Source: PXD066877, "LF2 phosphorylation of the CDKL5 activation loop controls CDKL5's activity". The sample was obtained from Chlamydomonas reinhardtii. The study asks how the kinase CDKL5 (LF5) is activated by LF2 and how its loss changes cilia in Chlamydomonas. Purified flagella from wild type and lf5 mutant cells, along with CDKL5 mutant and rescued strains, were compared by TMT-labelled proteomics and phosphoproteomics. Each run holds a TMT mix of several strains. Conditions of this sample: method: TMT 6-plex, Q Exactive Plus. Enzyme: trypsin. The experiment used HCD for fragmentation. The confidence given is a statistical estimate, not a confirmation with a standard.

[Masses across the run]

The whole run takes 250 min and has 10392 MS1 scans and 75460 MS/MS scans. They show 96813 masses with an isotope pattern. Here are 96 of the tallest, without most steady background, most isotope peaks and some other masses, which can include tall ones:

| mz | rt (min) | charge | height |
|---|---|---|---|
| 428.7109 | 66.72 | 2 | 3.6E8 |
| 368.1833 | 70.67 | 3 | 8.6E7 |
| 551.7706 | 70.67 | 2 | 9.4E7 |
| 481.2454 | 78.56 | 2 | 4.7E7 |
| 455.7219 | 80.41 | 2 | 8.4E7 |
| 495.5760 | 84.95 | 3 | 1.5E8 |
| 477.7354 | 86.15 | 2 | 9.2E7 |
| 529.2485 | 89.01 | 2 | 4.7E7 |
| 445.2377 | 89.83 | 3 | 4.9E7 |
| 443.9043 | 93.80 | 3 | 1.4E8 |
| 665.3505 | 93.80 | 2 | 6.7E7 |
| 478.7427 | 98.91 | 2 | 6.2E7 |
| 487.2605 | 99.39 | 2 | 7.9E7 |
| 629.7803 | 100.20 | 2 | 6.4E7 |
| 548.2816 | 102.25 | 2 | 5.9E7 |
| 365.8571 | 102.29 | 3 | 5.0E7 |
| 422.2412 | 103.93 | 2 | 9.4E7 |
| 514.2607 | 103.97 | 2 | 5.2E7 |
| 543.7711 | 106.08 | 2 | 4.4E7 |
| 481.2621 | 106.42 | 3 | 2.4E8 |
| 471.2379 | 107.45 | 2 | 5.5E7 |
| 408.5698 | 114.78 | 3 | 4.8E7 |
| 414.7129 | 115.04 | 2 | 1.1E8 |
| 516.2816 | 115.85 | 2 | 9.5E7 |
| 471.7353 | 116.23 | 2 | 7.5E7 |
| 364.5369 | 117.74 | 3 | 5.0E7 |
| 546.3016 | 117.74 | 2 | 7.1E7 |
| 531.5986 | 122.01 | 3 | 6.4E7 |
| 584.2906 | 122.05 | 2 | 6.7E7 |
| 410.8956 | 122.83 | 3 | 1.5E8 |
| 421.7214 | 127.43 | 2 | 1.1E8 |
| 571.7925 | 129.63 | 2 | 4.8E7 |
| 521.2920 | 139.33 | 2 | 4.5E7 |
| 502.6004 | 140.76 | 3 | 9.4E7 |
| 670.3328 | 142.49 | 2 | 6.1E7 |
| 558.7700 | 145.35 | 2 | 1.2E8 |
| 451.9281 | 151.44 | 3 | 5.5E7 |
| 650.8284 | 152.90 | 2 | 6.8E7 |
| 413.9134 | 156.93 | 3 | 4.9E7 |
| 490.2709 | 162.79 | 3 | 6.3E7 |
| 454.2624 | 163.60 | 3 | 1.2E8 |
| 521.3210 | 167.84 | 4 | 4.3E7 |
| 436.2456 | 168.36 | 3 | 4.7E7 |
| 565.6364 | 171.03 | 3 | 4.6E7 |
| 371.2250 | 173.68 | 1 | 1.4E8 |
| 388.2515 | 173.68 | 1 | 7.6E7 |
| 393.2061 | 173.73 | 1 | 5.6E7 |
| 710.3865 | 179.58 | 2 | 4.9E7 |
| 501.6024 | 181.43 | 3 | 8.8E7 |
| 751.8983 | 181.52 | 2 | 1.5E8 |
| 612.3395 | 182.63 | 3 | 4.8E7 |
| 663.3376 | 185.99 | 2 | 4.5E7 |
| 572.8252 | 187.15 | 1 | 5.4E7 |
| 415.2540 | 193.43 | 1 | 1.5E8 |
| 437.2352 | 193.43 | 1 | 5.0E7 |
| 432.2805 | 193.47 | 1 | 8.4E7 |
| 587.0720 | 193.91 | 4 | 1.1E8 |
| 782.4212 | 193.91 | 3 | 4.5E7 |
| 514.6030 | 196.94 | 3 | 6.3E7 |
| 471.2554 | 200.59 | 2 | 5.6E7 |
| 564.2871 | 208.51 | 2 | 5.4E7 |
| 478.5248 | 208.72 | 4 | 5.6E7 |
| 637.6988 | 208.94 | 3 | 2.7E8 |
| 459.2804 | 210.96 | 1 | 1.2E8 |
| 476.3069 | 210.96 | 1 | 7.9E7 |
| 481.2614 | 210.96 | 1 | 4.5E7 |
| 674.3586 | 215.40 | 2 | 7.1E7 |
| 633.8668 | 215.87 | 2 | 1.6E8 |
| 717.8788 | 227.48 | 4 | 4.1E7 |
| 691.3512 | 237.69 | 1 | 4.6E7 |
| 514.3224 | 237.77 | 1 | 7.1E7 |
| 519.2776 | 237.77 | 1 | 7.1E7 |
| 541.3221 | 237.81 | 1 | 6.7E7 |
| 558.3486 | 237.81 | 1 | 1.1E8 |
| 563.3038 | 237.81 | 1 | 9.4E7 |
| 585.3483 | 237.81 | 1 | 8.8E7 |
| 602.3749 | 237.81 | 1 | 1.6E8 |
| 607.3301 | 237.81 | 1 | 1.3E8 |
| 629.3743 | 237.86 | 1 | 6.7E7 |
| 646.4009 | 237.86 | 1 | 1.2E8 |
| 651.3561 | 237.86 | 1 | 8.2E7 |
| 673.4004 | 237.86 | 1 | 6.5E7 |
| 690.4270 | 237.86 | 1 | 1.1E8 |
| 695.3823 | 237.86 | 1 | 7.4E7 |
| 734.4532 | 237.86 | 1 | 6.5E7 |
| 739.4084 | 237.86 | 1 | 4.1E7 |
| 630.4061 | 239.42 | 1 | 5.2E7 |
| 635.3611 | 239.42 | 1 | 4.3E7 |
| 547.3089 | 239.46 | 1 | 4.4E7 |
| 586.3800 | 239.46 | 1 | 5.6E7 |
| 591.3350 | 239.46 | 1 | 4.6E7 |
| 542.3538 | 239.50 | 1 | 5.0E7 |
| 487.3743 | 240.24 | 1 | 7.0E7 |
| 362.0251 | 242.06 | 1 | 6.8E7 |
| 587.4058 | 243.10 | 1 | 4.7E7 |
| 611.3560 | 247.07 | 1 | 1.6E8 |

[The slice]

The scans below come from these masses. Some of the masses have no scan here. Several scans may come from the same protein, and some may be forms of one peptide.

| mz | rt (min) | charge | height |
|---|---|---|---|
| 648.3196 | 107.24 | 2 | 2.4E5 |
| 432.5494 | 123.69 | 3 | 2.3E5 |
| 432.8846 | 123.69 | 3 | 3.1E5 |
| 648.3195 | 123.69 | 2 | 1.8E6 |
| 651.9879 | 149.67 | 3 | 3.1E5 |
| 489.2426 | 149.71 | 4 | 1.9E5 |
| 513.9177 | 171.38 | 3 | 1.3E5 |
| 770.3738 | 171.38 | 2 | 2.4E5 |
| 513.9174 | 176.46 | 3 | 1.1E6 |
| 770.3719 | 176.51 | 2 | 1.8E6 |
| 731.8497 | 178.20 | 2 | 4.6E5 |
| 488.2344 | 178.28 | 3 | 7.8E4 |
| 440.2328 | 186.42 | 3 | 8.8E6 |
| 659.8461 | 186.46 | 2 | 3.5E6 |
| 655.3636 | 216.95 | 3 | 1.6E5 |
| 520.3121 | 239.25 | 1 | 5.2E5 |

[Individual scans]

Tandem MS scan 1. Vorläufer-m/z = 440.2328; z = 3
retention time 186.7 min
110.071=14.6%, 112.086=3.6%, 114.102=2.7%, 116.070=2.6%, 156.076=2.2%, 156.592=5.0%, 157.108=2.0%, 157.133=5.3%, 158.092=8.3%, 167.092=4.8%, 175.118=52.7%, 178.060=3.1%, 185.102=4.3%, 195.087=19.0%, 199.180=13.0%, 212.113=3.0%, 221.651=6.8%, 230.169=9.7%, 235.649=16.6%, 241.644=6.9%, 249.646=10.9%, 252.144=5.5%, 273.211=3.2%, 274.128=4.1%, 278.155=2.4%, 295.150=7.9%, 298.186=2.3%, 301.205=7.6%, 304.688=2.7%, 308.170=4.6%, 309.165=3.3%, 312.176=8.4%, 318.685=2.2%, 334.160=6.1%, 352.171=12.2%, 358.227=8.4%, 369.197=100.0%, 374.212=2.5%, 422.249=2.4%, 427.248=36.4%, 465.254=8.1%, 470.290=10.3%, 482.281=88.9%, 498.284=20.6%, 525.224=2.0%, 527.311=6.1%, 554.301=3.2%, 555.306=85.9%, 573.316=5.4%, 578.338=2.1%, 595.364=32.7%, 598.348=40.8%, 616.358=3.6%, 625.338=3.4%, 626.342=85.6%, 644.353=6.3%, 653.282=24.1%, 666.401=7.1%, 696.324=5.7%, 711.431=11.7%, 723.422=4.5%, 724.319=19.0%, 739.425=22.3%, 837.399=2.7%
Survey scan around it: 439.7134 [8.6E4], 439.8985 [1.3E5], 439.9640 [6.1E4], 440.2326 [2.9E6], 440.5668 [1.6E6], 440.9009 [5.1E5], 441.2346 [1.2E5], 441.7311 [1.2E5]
Candidate: (tmt)-AGS(ph)AGALIGHR (99%)
Interpreted peaks:
110.071=14.6% <H immonium>, 112.086=3.6% <R-NH3 immonium>, 114.102=2.7% <none>, 116.070=2.6% <none>, 156.076=2.2% <none>, 156.592=5.0% <y2(2+)>, 157.108=2.0% <y1-H2O>, 157.133=5.3% <none>, 158.092=8.3% <y1-NH3>, 167.092=4.8% <internal GH-CO>, 175.118=52.7% <y1>, 178.060=3.1% <none>, 185.102=4.3% <y3(2+)>, 195.087=19.0% <internal GH>, 199.180=13.0% <none>, 212.113=3.0% <none>, 221.651=6.8% <none>, 230.169=9.7% <tag ion>, 235.649=16.6% <none>, 241.644=6.9% <y4(2+)>, 249.646=10.9% <none>, 252.144=5.5% <none>, 273.211=3.2% <a1>, 274.128=4.1% <none>, 278.155=2.4% <none>, 295.150=7.9% <y2-NH3>, 298.186=2.3% <y5(2+)>, 301.205=7.6% <b1>, 304.688=2.7% <none>, 308.170=4.6% <internal IGH>, 309.165=3.3% <none>, 312.176=8.4% <y2>, 318.685=2.2% <none>, 334.160=6.1% <none>, 352.171=12.2% <y3-NH3>, 358.227=8.4% <b2>, 369.197=100.0% <y3>, 374.212=2.5% <none>, 422.249=2.4% <none>, 427.248=36.4% <b3-H3PO4>, 465.254=8.1% <y4-NH3>, 470.290=10.3% <none>, 482.281=88.9% <y4>, 498.284=20.6% <b4-H3PO4>, 525.224=2.0% <b3>, 527.311=6.1% <none>, 554.301=3.2% <none>, 555.306=85.9% <b5-H3PO4>, 573.316=5.4% <none>, 578.338=2.1% <y5-NH3>, 595.364=32.7% <y5>, 598.348=40.8% <none>, 616.358=3.6% <none>, 625.338=3.4% <none>, 626.342=85.6% <b6-H3PO4>, 644.353=6.3% <none>, 653.282=24.1% <b5>, 666.401=7.1% <y6>, 696.324=5.7% <a6>, 711.431=11.7% <none>, 723.422=4.5% <y7>, 724.319=19.0% <b6>, 739.425=22.3% <b7-H3PO4>, 837.399=2.7% <b7>

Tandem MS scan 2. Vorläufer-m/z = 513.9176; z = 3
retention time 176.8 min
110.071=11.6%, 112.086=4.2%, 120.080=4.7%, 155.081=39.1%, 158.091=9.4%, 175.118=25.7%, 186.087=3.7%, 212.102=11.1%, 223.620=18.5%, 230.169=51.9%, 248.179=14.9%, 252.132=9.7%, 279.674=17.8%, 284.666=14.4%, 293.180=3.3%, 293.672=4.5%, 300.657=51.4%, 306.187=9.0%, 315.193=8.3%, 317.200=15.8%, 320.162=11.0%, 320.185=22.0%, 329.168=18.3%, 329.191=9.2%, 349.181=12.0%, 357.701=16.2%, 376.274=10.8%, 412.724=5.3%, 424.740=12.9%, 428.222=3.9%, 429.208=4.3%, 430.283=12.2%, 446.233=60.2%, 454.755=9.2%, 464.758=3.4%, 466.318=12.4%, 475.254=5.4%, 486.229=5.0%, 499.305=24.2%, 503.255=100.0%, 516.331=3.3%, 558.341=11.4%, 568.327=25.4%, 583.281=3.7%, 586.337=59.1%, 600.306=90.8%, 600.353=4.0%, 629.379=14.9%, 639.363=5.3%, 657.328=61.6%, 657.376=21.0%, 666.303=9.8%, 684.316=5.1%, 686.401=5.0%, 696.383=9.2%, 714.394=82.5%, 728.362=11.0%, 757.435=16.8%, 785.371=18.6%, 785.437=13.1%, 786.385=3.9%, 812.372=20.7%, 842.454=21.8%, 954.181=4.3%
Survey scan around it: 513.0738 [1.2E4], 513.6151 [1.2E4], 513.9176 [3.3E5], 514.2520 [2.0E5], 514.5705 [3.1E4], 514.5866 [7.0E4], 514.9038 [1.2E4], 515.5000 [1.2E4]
Candidate: (tmt)-SLS(ph)SAGAGPGPSSR (85%); (tmt)-SLSS(ph)AGAGPGPSSR (15%)
Interpreted peaks (first sequence):
110.071=11.6% <none>, 112.086=4.2% <R-NH3 immonium>, 120.080=4.7% <none>, 155.081=39.1% <internal GP>, 158.091=9.4% <y1-NH3>, 175.118=25.7% <y1>, 186.087=3.7% <internal GAG>, 212.102=11.1% <internal GPG>, 223.620=18.5% <y4(2+)>, 230.169=51.9% <tag ion>, 248.179=14.9% <none>, 252.132=9.7% <y5(2+)>, 279.674=17.8% <none>, 284.666=14.4% <none>, 293.180=3.3% <none>, 293.672=4.5% <none>, 300.657=51.4% <y6(2+)>, 306.187=9.0% <none>, 315.193=8.3% <none>, 317.200=15.8% <b1>, 320.162=11.0% <y7-H2O(2+)>, 320.185=22.0% <none>, 329.168=18.3% <y7(2+)>, 329.191=9.2% <none>, 349.181=12.0% <y3>, 357.701=16.2% <none>, 376.274=10.8% <none>, 412.724=5.3% <none>, 424.740=12.9% <none>, 428.222=3.9% <y4-H2O>, 429.208=4.3% <y4-NH3>, 430.283=12.2% <b2>, 446.233=60.2% <y4>, 454.755=9.2% <none>, 464.758=3.4% <none>, 466.318=12.4% <none>, 475.254=5.4% <none>, 486.229=5.0% <y5-NH3>, 499.305=24.2% <b3-H3PO4>, 503.255=100.0% <y5>, 516.331=3.3% <none>, 558.341=11.4% <none>, 568.327=25.4% <none>, 583.281=3.7% <y6-NH3>, 586.337=59.1% <b4-H3PO4>, 600.306=90.8% <y6>, 600.353=4.0% <none>, 629.379=14.9% <none>, 639.363=5.3% <none>, 657.328=61.6% <y7>, 657.376=21.0% <b5-H3PO4>, 666.303=9.8% <b4-H2O>, 684.316=5.1% <b4>, 686.401=5.0% <none>, 696.383=9.2% <none>, 714.394=82.5% <b6-H3PO4>, 728.362=11.0% <y8>, 757.435=16.8% <none>, 785.371=18.6% <none>, 785.437=13.1% <b7-H3PO4>, 786.385=3.9% <none>, 812.372=20.7% <b6>, 842.454=21.8% <b8-H3PO4>, 954.181=4.3% <none>

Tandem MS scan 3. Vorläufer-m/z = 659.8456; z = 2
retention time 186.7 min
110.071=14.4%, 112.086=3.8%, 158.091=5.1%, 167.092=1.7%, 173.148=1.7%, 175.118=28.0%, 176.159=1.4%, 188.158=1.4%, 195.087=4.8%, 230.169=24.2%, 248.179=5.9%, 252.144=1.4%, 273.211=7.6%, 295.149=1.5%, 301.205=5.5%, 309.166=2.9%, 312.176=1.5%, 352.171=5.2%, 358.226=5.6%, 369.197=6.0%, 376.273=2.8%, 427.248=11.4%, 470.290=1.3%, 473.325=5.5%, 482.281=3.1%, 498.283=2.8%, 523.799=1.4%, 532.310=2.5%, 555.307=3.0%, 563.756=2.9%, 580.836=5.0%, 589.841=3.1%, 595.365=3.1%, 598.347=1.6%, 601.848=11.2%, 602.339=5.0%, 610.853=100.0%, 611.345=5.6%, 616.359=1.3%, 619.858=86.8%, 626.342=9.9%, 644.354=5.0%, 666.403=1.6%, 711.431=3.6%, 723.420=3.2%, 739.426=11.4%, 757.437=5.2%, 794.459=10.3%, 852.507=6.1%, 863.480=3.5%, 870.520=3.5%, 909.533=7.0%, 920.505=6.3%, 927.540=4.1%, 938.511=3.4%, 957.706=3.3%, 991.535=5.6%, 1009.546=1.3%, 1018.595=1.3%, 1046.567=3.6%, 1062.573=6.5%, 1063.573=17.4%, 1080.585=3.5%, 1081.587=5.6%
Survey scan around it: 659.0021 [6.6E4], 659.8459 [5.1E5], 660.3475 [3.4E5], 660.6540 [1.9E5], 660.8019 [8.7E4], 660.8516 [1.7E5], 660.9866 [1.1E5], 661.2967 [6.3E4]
The same neutral mass as scan 1, in a different charge state and at about the same time. The peaks in common include scan 1's b2, y1, y2, y3, y4, y5, y6 and y7.
Candidate: (tmt)-AGS(ph)AGALIGHR (99%)
Interpreted peaks:
110.071=14.4% <H immonium>, 112.086=3.8% <R-NH3 immonium>, 158.091=5.1% <y1-NH3>, 167.092=1.7% <internal GH-CO>, 173.148=1.7% <none>, 175.118=28.0% <y1>, 176.159=1.4% <none>, 188.158=1.4% <none>, 195.087=4.8% <internal GH>, 230.169=24.2% <tag ion>, 248.179=5.9% <none>, 252.144=1.4% <none>, 273.211=7.6% <a1>, 295.149=1.5% <y2-NH3>, 301.205=5.5% <b1>, 309.166=2.9% <none>, 312.176=1.5% <y2>, 352.171=5.2% <y3-NH3>, 358.226=5.6% <b2>, 369.197=6.0% <y3>, 376.273=2.8% <none>, 427.248=11.4% <b3-H3PO4>, 470.290=1.3% <none>, 473.325=5.5% <none>, 482.281=3.1% <y4>, 498.283=2.8% <b4-H3PO4>, 523.799=1.4% <b10-H3PO4(2+)>, 532.310=2.5% <none>, 555.307=3.0% <b5-H3PO4>, 563.756=2.9% <none>, 580.836=5.0% <none>, 589.841=3.1% <none>, 595.365=3.1% <y5>, 598.347=1.6% <none>, 601.848=11.2% <none>, 602.339=5.0% <none>, 610.853=100.0% <parent-H3PO4(2+)>, 611.345=5.6% <none>, 616.359=1.3% <none>, 619.858=86.8% <none>, 626.342=9.9% <b6-H3PO4>, 644.354=5.0% <none>, 666.403=1.6% <y6>, 711.431=3.6% <none>, 723.420=3.2% <y7>, 739.426=11.4% <b7-H3PO4>, 757.437=5.2% <none>, 794.459=10.3% <y8>, 852.507=6.1% <b8-H3PO4>, 863.480=3.5% <y9-H3PO4>, 870.520=3.5% <none>, 909.533=7.0% <b9-H3PO4>, 920.505=6.3% <y10-H3PO4>, 927.540=4.1% <none>, 938.511=3.4% <none>, 957.706=3.3% <none>, 991.535=5.6% <none>, 1009.546=1.3% <none>, 1018.595=1.3% <none>, 1046.567=3.6% <none>, 1062.573=6.5% <none>, 1063.573=17.4% <none>, 1080.585=3.5% <none>, 1081.587=5.6% <none>

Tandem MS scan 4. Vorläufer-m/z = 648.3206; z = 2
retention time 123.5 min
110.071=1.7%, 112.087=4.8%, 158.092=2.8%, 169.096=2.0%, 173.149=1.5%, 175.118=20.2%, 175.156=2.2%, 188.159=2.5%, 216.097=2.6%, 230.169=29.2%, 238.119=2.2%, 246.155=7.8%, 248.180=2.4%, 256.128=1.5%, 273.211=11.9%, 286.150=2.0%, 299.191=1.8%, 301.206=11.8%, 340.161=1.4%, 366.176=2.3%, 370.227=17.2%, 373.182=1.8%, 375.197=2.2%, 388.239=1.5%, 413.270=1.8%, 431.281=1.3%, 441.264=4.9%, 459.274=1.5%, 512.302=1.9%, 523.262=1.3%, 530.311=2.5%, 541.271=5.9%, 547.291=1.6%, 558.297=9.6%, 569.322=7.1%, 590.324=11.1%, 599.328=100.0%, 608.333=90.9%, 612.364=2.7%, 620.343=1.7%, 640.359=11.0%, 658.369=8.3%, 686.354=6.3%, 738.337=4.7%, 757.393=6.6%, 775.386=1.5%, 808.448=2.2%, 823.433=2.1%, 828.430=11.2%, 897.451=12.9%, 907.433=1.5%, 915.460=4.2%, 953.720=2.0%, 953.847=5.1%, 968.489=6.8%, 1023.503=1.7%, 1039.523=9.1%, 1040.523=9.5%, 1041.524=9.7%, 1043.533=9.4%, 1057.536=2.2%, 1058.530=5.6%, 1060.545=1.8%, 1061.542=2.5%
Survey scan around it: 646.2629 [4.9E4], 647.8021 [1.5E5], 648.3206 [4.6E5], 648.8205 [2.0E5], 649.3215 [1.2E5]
Candidate: (tmt)-AS(ph)AAGAPASQR (99%)
Interpreted peaks:
110.071=1.7% <none>, 112.087=4.8% <R-NH3 immonium>, 158.092=2.8% <y1-NH3>, 169.096=2.0% <internal AP>, 173.149=1.5% <none>, 175.118=20.2% <y1>, 175.156=2.2% <none>, 188.159=2.5% <none>, 216.097=2.6% <internal SQ>, 230.169=29.2% <tag ion>, 238.119=2.2% <internal PAS-H2O>, 246.155=7.8% <none>, 248.180=2.4% <none>, 256.128=1.5% <internal PAS>, 273.211=11.9% <a1>, 286.150=2.0% <y2-NH3>, 299.191=1.8% <none>, 301.206=11.8% <b1>, 340.161=1.4% <none>, 366.176=2.3% <none>, 370.227=17.2% <b2-H3PO4>, 373.182=1.8% <y3-NH3>, 375.197=2.2% <none>, 388.239=1.5% <none>, 413.270=1.8% <none>, 431.281=1.3% <none>, 441.264=4.9% <b3-H3PO4>, 459.274=1.5% <none>, 512.302=1.9% <b4-H3PO4>, 523.262=1.3% <none>, 530.311=2.5% <none>, 541.271=5.9% <y5-NH3>, 547.291=1.6% <none>, 558.297=9.6% <y5>, 569.322=7.1% <b5-H3PO4>, 590.324=11.1% <none>, 599.328=100.0% <parent-H3PO4(2+)>, 608.333=90.9% <none>, 612.364=2.7% <none>, 620.343=1.7% <none>, 640.359=11.0% <b6-H3PO4>, 658.369=8.3% <none>, 686.354=6.3% <y7>, 738.337=4.7% <b6>, 757.393=6.6% <y8>, 775.386=1.5% <none>, 808.448=2.2% <b8-H3PO4>, 823.433=2.1% <none>, 828.430=11.2% <y9>, 897.451=12.9% <y10-H3PO4>, 907.433=1.5% <none>, 915.460=4.2% <none>, 953.720=2.0% <none>, 953.847=5.1% <none>, 968.489=6.8% <none>, 1023.503=1.7% <none>, 1039.523=9.1% <none>, 1040.523=9.5% <none>, 1041.524=9.7% <none>, 1043.533=9.4% <none>, 1057.536=2.2% <none>, 1058.530=5.6% <none>, 1060.545=1.8% <none>, 1061.542=2.5% <none>

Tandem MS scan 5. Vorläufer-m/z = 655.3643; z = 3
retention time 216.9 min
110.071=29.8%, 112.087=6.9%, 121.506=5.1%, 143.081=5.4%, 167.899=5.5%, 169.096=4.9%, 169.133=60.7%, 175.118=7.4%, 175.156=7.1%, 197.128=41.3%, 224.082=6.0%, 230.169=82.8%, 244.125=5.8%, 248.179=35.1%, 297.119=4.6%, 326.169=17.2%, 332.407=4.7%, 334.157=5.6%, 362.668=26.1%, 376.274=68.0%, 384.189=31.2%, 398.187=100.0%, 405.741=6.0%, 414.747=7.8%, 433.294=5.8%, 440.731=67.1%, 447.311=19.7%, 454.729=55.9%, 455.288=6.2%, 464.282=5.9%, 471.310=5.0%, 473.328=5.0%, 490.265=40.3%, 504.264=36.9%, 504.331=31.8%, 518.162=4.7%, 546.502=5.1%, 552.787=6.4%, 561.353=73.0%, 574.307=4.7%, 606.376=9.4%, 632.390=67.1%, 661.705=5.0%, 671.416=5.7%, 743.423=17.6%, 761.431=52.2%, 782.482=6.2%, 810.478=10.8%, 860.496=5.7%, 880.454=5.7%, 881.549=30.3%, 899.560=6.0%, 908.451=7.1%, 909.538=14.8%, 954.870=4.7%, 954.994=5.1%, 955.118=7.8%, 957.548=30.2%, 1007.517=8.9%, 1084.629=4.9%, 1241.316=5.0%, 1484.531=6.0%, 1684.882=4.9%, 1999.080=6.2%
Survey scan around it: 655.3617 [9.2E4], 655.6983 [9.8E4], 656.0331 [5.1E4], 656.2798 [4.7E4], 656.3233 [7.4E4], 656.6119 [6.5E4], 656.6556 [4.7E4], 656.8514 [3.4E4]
Candidate: (tmt)-RS(ph)GGGALVPVEAGGAK(tmt) (99%)
Interpreted peaks:
110.071=29.8% <none>, 112.087=6.9% <R-NH3 immonium>, 121.506=5.1% <none>, 143.081=5.4% <none>, 167.899=5.5% <none>, 169.096=4.9% <none>, 169.133=60.7% <internal VP-CO>, 175.118=7.4% <none>, 175.156=7.1% <none>, 197.128=41.3% <internal VP>, 224.082=6.0% <none>, 230.169=82.8% <tag ion>, 244.125=5.8% <none>, 248.179=35.1% <none>, 297.119=4.6% <none>, 326.169=17.2% <internal PVE>, 332.407=4.7% <none>, 334.157=5.6% <b4(2+)>, 362.668=26.1% <b5(2+)>, 376.274=68.0% <y1>, 384.189=31.2% <none>, 398.187=100.0% <b6(2+)>, 405.741=6.0% <b7-H3PO4(2+)>, 414.747=7.8% <none>, 433.294=5.8% <none>, 440.731=67.1% <none>, 447.311=19.7% <y2>, 454.729=55.9% <b7(2+)>, 455.288=6.2% <b2-H3PO4>, 464.282=5.9% <none>, 471.310=5.0% <none>, 473.328=5.0% <none>, 490.265=40.3% <none>, 504.264=36.9% <b8(2+)>, 504.331=31.8% <y3>, 518.162=4.7% <none>, 546.502=5.1% <none>, 552.787=6.4% <b9(2+)>, 561.353=73.0% <y4>, 574.307=4.7% <none>, 606.376=9.4% <none>, 632.390=67.1% <y5>, 661.705=5.0% <none>, 671.416=5.7% <none>, 743.423=17.6% <y6-H2O>, 761.431=52.2% <y6>, 782.482=6.2% <none>, 810.478=10.8% <b7-H3PO4>, 860.496=5.7% <y7>, 880.454=5.7% <a7>, 881.549=30.3% <none>, 899.560=6.0% <none>, 908.451=7.1% <b7>, 909.538=14.8% <b8-H3PO4>, 954.870=4.7% <none>, 954.994=5.1% <none>, 955.118=7.8% <none>, 957.548=30.2% <y8>, 1007.517=8.9% <b8>, 1084.629=4.9% <none>, 1241.316=5.0% <none>, 1484.531=6.0% <none>, 1684.882=4.9% <none>, 1999.080=6.2% <none>

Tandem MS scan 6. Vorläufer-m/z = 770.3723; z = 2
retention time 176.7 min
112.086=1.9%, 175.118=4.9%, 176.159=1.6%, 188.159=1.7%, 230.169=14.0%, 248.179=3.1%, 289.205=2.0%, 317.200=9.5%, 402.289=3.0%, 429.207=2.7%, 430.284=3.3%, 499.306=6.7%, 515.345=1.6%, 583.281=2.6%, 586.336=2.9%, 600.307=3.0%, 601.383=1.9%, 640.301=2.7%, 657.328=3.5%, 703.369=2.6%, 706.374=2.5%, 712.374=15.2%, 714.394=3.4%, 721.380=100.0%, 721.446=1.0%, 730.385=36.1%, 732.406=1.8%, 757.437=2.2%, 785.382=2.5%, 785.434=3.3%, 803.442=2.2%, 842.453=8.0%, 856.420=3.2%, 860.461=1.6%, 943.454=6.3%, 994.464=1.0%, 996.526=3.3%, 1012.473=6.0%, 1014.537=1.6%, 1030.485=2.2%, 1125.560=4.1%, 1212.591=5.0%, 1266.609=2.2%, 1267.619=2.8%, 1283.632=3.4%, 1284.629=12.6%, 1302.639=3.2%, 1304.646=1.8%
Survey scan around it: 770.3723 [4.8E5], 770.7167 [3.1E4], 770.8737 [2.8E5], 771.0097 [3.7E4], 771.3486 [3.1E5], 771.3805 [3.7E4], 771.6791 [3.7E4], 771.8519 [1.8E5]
Same neutral mass as scan 2, at another charge and at about the same time. The peaks in common include scan 2's b1, b2, y1, y6 and y7.
Candidate: (tmt)-SLS(ph)SAGAGPGPSSR (99%)
Interpreted peaks:
112.086=1.9% <R-NH3 immonium>, 175.118=4.9% <y1>, 176.159=1.6% <none>, 188.159=1.7% <none>, 230.169=14.0% <tag ion>, 248.179=3.1% <none>, 289.205=2.0% <a1>, 317.200=9.5% <b1>, 402.289=3.0% <a2>, 429.207=2.7% <y4-NH3>, 430.284=3.3% <b2>, 499.306=6.7% <b3-H3PO4>, 515.345=1.6% <none>, 583.281=2.6% <y6-NH3>, 586.336=2.9% <b4-H3PO4>, 600.307=3.0% <y6>, 601.383=1.9% <none>, 640.301=2.7% <y7-NH3>, 657.328=3.5% <y7>, 703.369=2.6% <none>, 706.374=2.5% <none>, 712.374=15.2% <none>, 714.394=3.4% <b6-H3PO4>, 721.380=100.0% <parent-H3PO4(2+)>, 721.446=1.0% <none>, 730.385=36.1% <none>, 732.406=1.8% <none>, 757.437=2.2% <none>, 785.382=2.5% <y9>, 785.434=3.3% <b7-H3PO4>, 803.442=2.2% <none>, 842.453=8.0% <b8-H3PO4>, 856.420=3.2% <y10>, 860.461=1.6% <none>, 943.454=6.3% <y11>, 994.464=1.0% <none>, 996.526=3.3% <b10-H3PO4>, 1012.473=6.0% <y12-H3PO4>, 1014.537=1.6% <none>, 1030.485=2.2% <none>, 1125.560=4.1% <y13-H3PO4>, 1212.591=5.0% <none>, 1266.609=2.2% <none>, 1267.619=2.8% <none>, 1283.632=3.4% <none>, 1284.629=12.6% <none>, 1302.639=3.2% <none>, 1304.646=1.8% <none>

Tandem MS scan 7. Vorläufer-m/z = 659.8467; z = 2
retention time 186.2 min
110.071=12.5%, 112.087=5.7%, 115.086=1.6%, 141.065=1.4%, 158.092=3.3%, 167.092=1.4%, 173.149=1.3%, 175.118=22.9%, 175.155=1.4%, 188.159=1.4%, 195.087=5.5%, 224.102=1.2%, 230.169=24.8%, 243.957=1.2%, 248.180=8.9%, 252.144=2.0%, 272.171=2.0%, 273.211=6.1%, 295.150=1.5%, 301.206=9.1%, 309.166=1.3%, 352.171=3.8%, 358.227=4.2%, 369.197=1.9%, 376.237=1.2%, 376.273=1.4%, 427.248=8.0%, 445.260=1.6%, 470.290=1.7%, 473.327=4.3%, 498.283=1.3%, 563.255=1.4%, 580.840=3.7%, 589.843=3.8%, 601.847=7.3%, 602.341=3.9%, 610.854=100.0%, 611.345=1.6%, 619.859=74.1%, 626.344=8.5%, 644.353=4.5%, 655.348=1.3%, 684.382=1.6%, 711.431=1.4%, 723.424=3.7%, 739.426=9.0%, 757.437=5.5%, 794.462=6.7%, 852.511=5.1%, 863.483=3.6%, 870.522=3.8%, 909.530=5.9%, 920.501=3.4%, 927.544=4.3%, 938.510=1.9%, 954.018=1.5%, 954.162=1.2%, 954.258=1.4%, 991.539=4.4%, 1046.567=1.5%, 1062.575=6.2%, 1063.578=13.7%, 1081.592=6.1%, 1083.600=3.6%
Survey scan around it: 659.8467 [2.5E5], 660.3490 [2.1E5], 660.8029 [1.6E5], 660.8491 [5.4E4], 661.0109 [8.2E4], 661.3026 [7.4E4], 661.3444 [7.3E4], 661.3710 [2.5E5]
The same precursor as scan 3. Recurring here: that scan's b1, b2, y1, y3, y7 and y8.
Candidate: (tmt)-AGS(ph)AGALIGHR (99%)
Interpreted peaks:
110.071=12.5% <H immonium>, 112.087=5.7% <R-NH3 immonium>, 115.086=1.6% <none>, 141.065=1.4% <none>, 158.092=3.3% <y1-NH3>, 167.092=1.4% <internal GH-CO>, 173.149=1.3% <none>, 175.118=22.9% <y1>, 175.155=1.4% <none>, 188.159=1.4% <none>, 195.087=5.5% <internal GH>, 224.102=1.2% <none>, 230.169=24.8% <tag ion>, 243.957=1.2% <none>, 248.180=8.9% <none>, 252.144=2.0% <none>, 272.171=2.0% <none>, 273.211=6.1% <a1>, 295.150=1.5% <y2-NH3>, 301.206=9.1% <b1>, 309.166=1.3% <none>, 352.171=3.8% <y3-NH3>, 358.227=4.2% <b2>, 369.197=1.9% <y3>, 376.237=1.2% <none>, 376.273=1.4% <none>, 427.248=8.0% <b3-H3PO4>, 445.260=1.6% <none>, 470.290=1.7% <none>, 473.327=4.3% <none>, 498.283=1.3% <b4-H3PO4>, 563.255=1.4% <none>, 580.840=3.7% <none>, 589.843=3.8% <none>, 601.847=7.3% <none>, 602.341=3.9% <none>, 610.854=100.0% <parent-H3PO4(2+)>, 611.345=1.6% <none>, 619.859=74.1% <none>, 626.344=8.5% <b6-H3PO4>, 644.353=4.5% <none>, 655.348=1.3% <none>, 684.382=1.6% <none>, 711.431=1.4% <none>, 723.424=3.7% <y7>, 739.426=9.0% <b7-H3PO4>, 757.437=5.5% <none>, 794.462=6.7% <y8>, 852.511=5.1% <b8-H3PO4>, 863.483=3.6% <y9-H3PO4>, 870.522=3.8% <none>, 909.530=5.9% <b9-H3PO4>, 920.501=3.4% <y10-H3PO4>, 927.544=4.3% <none>, 938.510=1.9% <none>, 954.018=1.5% <none>, 954.162=1.2% <none>, 954.258=1.4% <none>, 991.539=4.4% <none>, 1046.567=1.5% <none>, 1062.575=6.2% <none>, 1063.578=13.7% <none>, 1081.592=6.1% <none>, 1083.600=3.6% <none>

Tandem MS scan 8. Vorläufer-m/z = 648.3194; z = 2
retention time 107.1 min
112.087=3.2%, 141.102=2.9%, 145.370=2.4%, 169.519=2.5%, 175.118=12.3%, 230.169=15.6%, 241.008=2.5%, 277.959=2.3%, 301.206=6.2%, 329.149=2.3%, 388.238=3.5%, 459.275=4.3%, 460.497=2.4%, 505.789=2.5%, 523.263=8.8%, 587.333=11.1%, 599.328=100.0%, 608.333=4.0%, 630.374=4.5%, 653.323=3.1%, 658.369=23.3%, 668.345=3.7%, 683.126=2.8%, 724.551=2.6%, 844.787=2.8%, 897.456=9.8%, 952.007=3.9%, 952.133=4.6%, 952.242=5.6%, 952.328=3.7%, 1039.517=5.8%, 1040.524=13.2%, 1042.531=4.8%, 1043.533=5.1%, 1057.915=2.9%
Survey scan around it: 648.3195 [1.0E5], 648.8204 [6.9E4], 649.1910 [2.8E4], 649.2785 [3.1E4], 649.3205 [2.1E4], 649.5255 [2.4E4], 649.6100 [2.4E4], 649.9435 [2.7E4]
Candidate: (tmt)-ASAAGAPAS(ph)QR (99%)
Interpreted peaks:
112.087=3.2% <R-NH3 immonium>, 141.102=2.9% <none>, 145.370=2.4% <none>, 169.519=2.5% <none>, 175.118=12.3% <y1>, 230.169=15.6% <tag ion>, 241.008=2.5% <none>, 277.959=2.3% <none>, 301.206=6.2% <b1>, 329.149=2.3% <none>, 388.238=3.5% <b2>, 459.275=4.3% <b3>, 460.497=2.4% <none>, 505.789=2.5% <none>, 523.263=8.8% <none>, 587.333=11.1% <b5>, 599.328=100.0% <parent-H3PO4(2+)>, 608.333=4.0% <none>, 630.374=4.5% <a6>, 653.323=3.1% <none>, 658.369=23.3% <b6>, 668.345=3.7% <y7-H3PO4>, 683.126=2.8% <none>, 724.551=2.6% <none>, 844.787=2.8% <none>, 897.456=9.8% <y10-H3PO4>, 952.007=3.9% <none>, 952.133=4.6% <none>, 952.242=5.6% <none>, 952.328=3.7% <none>, 1039.517=5.8% <none>, 1040.524=13.2% <none>, 1042.531=4.8% <none>, 1043.533=5.1% <none>, 1057.915=2.9% <none>

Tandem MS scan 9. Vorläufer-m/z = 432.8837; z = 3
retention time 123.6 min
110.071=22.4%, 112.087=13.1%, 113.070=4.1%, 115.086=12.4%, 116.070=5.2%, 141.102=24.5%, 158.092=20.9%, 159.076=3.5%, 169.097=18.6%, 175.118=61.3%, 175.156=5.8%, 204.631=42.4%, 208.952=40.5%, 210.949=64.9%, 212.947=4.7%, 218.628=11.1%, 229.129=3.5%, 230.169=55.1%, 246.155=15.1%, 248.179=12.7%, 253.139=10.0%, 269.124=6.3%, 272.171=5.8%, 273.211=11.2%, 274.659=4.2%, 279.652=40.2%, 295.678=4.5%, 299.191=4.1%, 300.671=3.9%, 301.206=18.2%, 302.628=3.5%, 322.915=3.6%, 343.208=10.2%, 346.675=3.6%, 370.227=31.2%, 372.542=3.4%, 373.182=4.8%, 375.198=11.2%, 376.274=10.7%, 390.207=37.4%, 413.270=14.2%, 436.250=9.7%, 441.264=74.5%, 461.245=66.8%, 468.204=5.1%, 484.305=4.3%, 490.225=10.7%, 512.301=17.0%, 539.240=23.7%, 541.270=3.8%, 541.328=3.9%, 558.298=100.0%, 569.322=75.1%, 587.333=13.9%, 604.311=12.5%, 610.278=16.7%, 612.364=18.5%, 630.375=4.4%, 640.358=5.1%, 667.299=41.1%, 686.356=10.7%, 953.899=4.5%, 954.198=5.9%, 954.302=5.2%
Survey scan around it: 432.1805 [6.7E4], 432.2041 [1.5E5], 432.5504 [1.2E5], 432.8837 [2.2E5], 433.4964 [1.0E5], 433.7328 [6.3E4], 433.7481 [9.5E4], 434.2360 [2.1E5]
Candidate: (tmt)-AS(ph)AAGAPASQR at M+1 (99%)
Interpreted peaks:
110.071=22.4% <none>, 112.087=13.1% <R-NH3 immonium>, 113.070=4.1% <none>, 115.086=12.4% <none>, 116.070=5.2% <none>, 141.102=24.5% <internal AP-CO>, 158.092=20.9% <y1-NH3>, 159.076=3.5% <internal AS>, 169.097=18.6% <internal AP>, 175.118=61.3% <y1>, 175.156=5.8% <none>, 204.631=42.4% <none>, 208.952=40.5% <none>, 210.949=64.9% <none>, 212.947=4.7% <none>, 218.628=11.1% <none>, 229.129=3.5% <none>, 230.169=55.1% <tag ion>, 246.155=15.1% <none>, 248.179=12.7% <none>, 253.139=10.0% <none>, 269.124=6.3% <none>, 272.171=5.8% <none>, 273.211=11.2% <a1>, 274.659=4.2% <none>, 279.652=40.2% <y5(2+)>, 295.678=4.5% <none>, 299.191=4.1% <none>, 300.671=3.9% <none>, 301.206=18.2% <b1>, 302.628=3.5% <none>, 322.915=3.6% <none>, 343.208=10.2% <none>, 346.675=3.6% <none>, 370.227=31.2% <b2-H3PO4>, 372.542=3.4% <none>, 373.182=4.8% <y3-NH3>, 375.198=11.2% <none>, 376.274=10.7% <none>, 390.207=37.4% <y3>, 413.270=14.2% <none>, 436.250=9.7% <none>, 441.264=74.5% <b3-H3PO4>, 461.245=66.8% <y4>, 468.204=5.1% <b2>, 484.305=4.3% <none>, 490.225=10.7% <none>, 512.301=17.0% <b4-H3PO4>, 539.240=23.7% <b3>, 541.270=3.8% <y5-NH3>, 541.328=3.9% <none>, 558.298=100.0% <y5>, 569.322=75.1% <b5-H3PO4>, 587.333=13.9% <none>, 604.311=12.5% <none>, 610.278=16.7% <b4>, 612.364=18.5% <none>, 630.375=4.4% <none>, 640.358=5.1% <b6-H3PO4>, 667.299=41.1% <b5>, 686.356=10.7% <y7>, 953.899=4.5% <none>, 954.198=5.9% <none>, 954.302=5.2% <none>

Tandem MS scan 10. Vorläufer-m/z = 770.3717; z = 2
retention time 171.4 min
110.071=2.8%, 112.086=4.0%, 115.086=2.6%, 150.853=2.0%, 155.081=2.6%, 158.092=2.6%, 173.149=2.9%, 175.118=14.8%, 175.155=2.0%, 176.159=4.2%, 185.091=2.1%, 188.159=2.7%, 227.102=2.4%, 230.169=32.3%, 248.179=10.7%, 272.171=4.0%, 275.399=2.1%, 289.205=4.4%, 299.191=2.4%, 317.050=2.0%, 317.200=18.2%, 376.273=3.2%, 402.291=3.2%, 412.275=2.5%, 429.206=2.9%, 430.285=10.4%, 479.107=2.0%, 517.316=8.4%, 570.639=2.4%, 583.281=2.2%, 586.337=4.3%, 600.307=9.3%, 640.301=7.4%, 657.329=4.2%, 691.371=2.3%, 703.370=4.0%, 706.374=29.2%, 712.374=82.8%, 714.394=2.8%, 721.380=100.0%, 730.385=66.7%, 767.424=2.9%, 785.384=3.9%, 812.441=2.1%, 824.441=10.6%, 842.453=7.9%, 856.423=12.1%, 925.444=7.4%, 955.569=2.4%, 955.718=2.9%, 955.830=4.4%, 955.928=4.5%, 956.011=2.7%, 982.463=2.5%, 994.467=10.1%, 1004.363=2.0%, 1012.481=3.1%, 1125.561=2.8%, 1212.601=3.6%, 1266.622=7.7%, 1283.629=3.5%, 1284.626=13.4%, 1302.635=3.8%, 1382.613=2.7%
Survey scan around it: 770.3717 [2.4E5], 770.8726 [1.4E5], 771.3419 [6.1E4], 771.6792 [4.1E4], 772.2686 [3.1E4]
Same precursor as scan 6, but 5 min earlier. A modification may sit on another residue here, which would move the fragments between the two sites. Shared peaks include scan 6's b1, b2, y1, y6, y7, y9 and y10.
Candidate: (tmt)-SLSS(ph)AGAGPGPSSR (99%)
Interpreted peaks:
110.071=2.8% <none>, 112.086=4.0% <R-NH3 immonium>, 115.086=2.6% <none>, 150.853=2.0% <none>, 155.081=2.6% <none>, 158.092=2.6% <y1-NH3>, 173.149=2.9% <none>, 175.118=14.8% <y1>, 175.155=2.0% <none>, 176.159=4.2% <none>, 185.091=2.1% <none>, 188.159=2.7% <none>, 227.102=2.4% <none>, 230.169=32.3% <tag ion>, 248.179=10.7% <none>, 272.171=4.0% <none>, 275.399=2.1% <none>, 289.205=4.4% <a1>, 299.191=2.4% <none>, 317.050=2.0% <none>, 317.200=18.2% <b1>, 376.273=3.2% <none>, 402.291=3.2% <a2>, 412.275=2.5% <b2-H2O>, 429.206=2.9% <y4-NH3>, 430.285=10.4% <b2>, 479.107=2.0% <none>, 517.316=8.4% <b3>, 570.639=2.4% <none>, 583.281=2.2% <y6-NH3>, 586.337=4.3% <b4-H3PO4>, 600.307=9.3% <y6>, 640.301=7.4% <y7-NH3>, 657.329=4.2% <y7>, 691.371=2.3% <none>, 703.370=4.0% <none>, 706.374=29.2% <none>, 712.374=82.8% <none>, 714.394=2.8% <b6-H3PO4>, 721.380=100.0% <parent-H3PO4(2+)>, 730.385=66.7% <none>, 767.424=2.9% <none>, 785.384=3.9% <y9>, 812.441=2.1% <none>, 824.441=10.6% <none>, 842.453=7.9% <b8-H3PO4>, 856.423=12.1% <y10>, 925.444=7.4% <y11-H3PO4>, 955.569=2.4% <none>, 955.718=2.9% <none>, 955.830=4.4% <none>, 955.928=4.5% <none>, 956.011=2.7% <none>, 982.463=2.5% <none>, 994.467=10.1% <none>, 1004.363=2.0% <none>, 1012.481=3.1% <y12-H3PO4>, 1125.561=2.8% <y13-H3PO4>, 1212.601=3.6% <none>, 1266.622=7.7% <none>, 1283.629=3.5% <none>, 1284.626=13.4% <none>, 1302.635=3.8% <none>, 1382.613=2.7% <none>

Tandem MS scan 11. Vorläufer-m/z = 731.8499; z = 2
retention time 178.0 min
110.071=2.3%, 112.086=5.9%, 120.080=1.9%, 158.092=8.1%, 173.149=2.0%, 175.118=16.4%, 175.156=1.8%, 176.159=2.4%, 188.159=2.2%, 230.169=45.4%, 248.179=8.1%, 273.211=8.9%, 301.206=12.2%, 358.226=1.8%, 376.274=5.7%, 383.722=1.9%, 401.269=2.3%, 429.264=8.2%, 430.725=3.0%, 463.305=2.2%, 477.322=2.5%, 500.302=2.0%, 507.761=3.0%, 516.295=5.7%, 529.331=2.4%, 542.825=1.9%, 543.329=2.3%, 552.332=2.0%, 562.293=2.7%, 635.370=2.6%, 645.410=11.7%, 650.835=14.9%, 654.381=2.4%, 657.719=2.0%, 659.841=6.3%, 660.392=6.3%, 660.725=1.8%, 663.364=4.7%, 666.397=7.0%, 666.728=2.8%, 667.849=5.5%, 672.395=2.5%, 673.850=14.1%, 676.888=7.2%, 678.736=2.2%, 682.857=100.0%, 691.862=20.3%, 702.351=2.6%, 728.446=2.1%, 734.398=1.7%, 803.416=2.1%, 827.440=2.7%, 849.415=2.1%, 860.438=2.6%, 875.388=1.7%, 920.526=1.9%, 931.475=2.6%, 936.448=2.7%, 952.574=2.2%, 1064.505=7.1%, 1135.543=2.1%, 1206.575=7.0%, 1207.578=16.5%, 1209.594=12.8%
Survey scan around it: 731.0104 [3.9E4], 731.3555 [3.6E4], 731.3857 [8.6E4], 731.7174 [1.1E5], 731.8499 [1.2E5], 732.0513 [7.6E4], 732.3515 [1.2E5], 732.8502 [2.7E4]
Candidate: (tmt)-AQSFAS(ph)GATASR (99%)
Interpreted peaks:
110.071=2.3% <none>, 112.086=5.9% <R-NH3 immonium>, 120.080=1.9% <F immonium>, 158.092=8.1% <y1-NH3>, 173.149=2.0% <none>, 175.118=16.4% <y1>, 175.156=1.8% <none>, 176.159=2.4% <none>, 188.159=2.2% <none>, 230.169=45.4% <tag ion>, 248.179=8.1% <none>, 273.211=8.9% <a1>, 301.206=12.2% <b1>, 358.226=1.8% <none>, 376.274=5.7% <none>, 383.722=1.9% <none>, 401.269=2.3% <a2>, 429.264=8.2% <b2>, 430.725=3.0% <none>, 463.305=2.2% <none>, 477.322=2.5% <none>, 500.302=2.0% <none>, 507.761=3.0% <none>, 516.295=5.7% <b3>, 529.331=2.4% <none>, 542.825=1.9% <none>, 543.329=2.3% <none>, 552.332=2.0% <none>, 562.293=2.7% <y6>, 635.370=2.6% <a4>, 645.410=11.7% <none>, 650.835=14.9% <none>, 654.381=2.4% <none>, 657.719=2.0% <none>, 659.841=6.3% <none>, 660.392=6.3% <none>, 660.725=1.8% <none>, 663.364=4.7% <b4>, 666.397=7.0% <none>, 666.728=2.8% <none>, 667.849=5.5% <none>, 672.395=2.5% <none>, 673.850=14.1% <none>, 676.888=7.2% <none>, 678.736=2.2% <none>, 682.857=100.0% <parent-H3PO4(2+)>, 691.862=20.3% <none>, 702.351=2.6% <y8-H3PO4>, 728.446=2.1% <none>, 734.398=1.7% <b5>, 803.416=2.1% <b6-H3PO4>, 827.440=2.7% <none>, 849.415=2.1% <y9-H3PO4>, 860.438=2.6% <b7-H3PO4>, 875.388=1.7% <none>, 920.526=1.9% <none>, 931.475=2.6% <b8-H3PO4>, 936.448=2.7% <y10-H3PO4>, 952.574=2.2% <none>, 1064.505=7.1% <y11-H3PO4>, 1135.543=2.1% <none>, 1206.575=7.0% <none>, 1207.578=16.5% <none>, 1209.594=12.8% <none>

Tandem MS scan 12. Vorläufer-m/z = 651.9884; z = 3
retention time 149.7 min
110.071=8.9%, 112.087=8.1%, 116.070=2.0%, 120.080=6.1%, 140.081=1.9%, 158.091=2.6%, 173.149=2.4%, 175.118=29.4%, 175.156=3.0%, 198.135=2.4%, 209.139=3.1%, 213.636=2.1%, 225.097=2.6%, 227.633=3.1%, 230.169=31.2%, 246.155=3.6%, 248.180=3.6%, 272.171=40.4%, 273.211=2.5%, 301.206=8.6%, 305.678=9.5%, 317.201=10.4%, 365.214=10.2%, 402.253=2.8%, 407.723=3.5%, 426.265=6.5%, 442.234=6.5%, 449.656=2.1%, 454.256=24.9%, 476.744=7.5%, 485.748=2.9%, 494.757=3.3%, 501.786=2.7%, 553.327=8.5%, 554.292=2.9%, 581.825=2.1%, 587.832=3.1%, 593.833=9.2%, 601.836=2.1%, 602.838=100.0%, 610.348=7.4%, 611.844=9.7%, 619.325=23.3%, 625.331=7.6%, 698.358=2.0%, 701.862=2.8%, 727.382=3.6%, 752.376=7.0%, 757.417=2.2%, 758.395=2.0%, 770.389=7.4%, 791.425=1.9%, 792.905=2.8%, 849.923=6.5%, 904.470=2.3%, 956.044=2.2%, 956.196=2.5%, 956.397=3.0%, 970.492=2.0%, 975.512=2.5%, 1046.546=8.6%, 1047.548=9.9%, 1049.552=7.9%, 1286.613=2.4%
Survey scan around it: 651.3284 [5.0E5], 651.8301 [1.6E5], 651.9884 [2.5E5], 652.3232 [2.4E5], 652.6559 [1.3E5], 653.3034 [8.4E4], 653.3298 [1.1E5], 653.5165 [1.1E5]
Candidate: (tmt)-SHVGFGSSVASNRS(ph)PR (98%)
Interpreted peaks:
110.071=8.9% <H immonium>, 112.087=8.1% <R-NH3 immonium>, 116.070=2.0% <none>, 120.080=6.1% <F immonium>, 140.081=1.9% <none>, 158.091=2.6% <y1-NH3>, 173.149=2.4% <none>, 175.118=29.4% <y1>, 175.156=3.0% <none>, 198.135=2.4% <none>, 209.139=3.1% <none>, 213.636=2.1% <none>, 225.097=2.6% <none>, 227.633=3.1% <b2(2+)>, 230.169=31.2% <tag ion>, 246.155=3.6% <none>, 248.180=3.6% <none>, 272.171=40.4% <y2>, 273.211=2.5% <none>, 301.206=8.6% <none>, 305.678=9.5% <b4(2+)>, 317.201=10.4% <b1>, 365.214=10.2% <none>, 402.253=2.8% <none>, 407.723=3.5% <b6(2+)>, 426.265=6.5% <a2>, 442.234=6.5% <b7-H2O(2+)>, 449.656=2.1% <none>, 454.256=24.9% <b2>, 476.744=7.5% <none>, 485.748=2.9% <b8-H2O(2+)>, 494.757=3.3% <b8(2+)>, 501.786=2.7% <none>, 553.327=8.5% <b3>, 554.292=2.9% <none>, 581.825=2.1% <none>, 587.832=3.1% <none>, 593.833=9.2% <none>, 601.836=2.1% <none>, 602.838=100.0% <none>, 610.348=7.4% <b4>, 611.844=9.7% <none>, 619.325=23.3% <parent-H3PO4(3+)>, 625.331=7.6% <none>, 698.358=2.0% <none>, 701.862=2.8% <y14-H3PO4(2+)>, 727.382=3.6% <none>, 752.376=7.0% <none>, 757.417=2.2% <b5>, 758.395=2.0% <b13(2+)>, 770.389=7.4% <y15-H3PO4(2+)>, 791.425=1.9% <none>, 792.905=2.8% <b14-H3PO4(2+)>, 849.923=6.5% <none>, 904.470=2.3% <none>, 956.044=2.2% <none>, 956.196=2.5% <none>, 956.397=3.0% <none>, 970.492=2.0% <b8-H2O>, 975.512=2.5% <none>, 1046.546=8.6% <none>, 1047.548=9.9% <none>, 1049.552=7.9% <none>, 1286.613=2.4% <none>

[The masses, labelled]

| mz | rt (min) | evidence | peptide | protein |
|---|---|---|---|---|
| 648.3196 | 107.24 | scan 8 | (tmt)-ASAAGAPAS(ph)QR | Uncharacterized protein (A0A2K3E742) |
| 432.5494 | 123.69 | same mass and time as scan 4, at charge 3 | (tmt)-AS(ph)AAGAPASQR | Uncharacterized protein (A0A2K3E742) |
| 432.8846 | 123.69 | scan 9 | (tmt)-AS(ph)AAGAPASQR at M+1 | Uncharacterized protein (A0A2K3E742) |
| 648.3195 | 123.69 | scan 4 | (tmt)-AS(ph)AAGAPASQR | Uncharacterized protein (A0A2K3E742) |
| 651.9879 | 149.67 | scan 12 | (tmt)-SHVGFGSSVASNRS(ph)PR | Uncharacterized protein (A0A2K3E742) |
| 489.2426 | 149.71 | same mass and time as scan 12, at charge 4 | (tmt)-SHVGFGSSVASNRS(ph)PR | Uncharacterized protein (A0A2K3E742) |
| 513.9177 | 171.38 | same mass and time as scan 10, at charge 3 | (tmt)-SLSS(ph)AGAGPGPSSR | Uncharacterized protein (A0A2K3E742) |
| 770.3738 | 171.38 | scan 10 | (tmt)-SLSS(ph)AGAGPGPSSR | Uncharacterized protein (A0A2K3E742) |
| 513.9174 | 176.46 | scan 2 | (tmt)-SLS(ph)SAGAGPGPSSR (site uncertain) | Uncharacterized protein (A0A2K3E742) |
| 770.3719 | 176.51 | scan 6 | (tmt)-SLS(ph)SAGAGPGPSSR | Uncharacterized protein (A0A2K3E742) |
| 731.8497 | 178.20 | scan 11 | (tmt)-AQSFAS(ph)GATASR | Uncharacterized protein (A0A2K3E742) |
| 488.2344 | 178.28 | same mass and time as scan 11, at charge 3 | (tmt)-AQSFAS(ph)GATASR | Uncharacterized protein (A0A2K3E742) |
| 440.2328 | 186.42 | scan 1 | (tmt)-AGS(ph)AGALIGHR | Uncharacterized protein (A0A2K3E742) |
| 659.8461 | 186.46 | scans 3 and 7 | (tmt)-AGS(ph)AGALIGHR | Uncharacterized protein (A0A2K3E742) |
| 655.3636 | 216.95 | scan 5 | (tmt)-RS(ph)GGGALVPVEAGGAK(tmt) | Uncharacterized protein (A0A2K3E742) |
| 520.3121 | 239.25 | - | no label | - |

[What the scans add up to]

- Scans 1, 2, 3, 4, 5, 6, 7, 8, 9, 10, 11 and 12: 6 peptides of Uncharacterized protein (CHLRE_01g034500v5, A0A2K3E742). These scans cover residues 3253-3266, 3282-3292, 3500-3510, 3698-3713, 3735-3750 and 3810-3821 of its 4587 residues.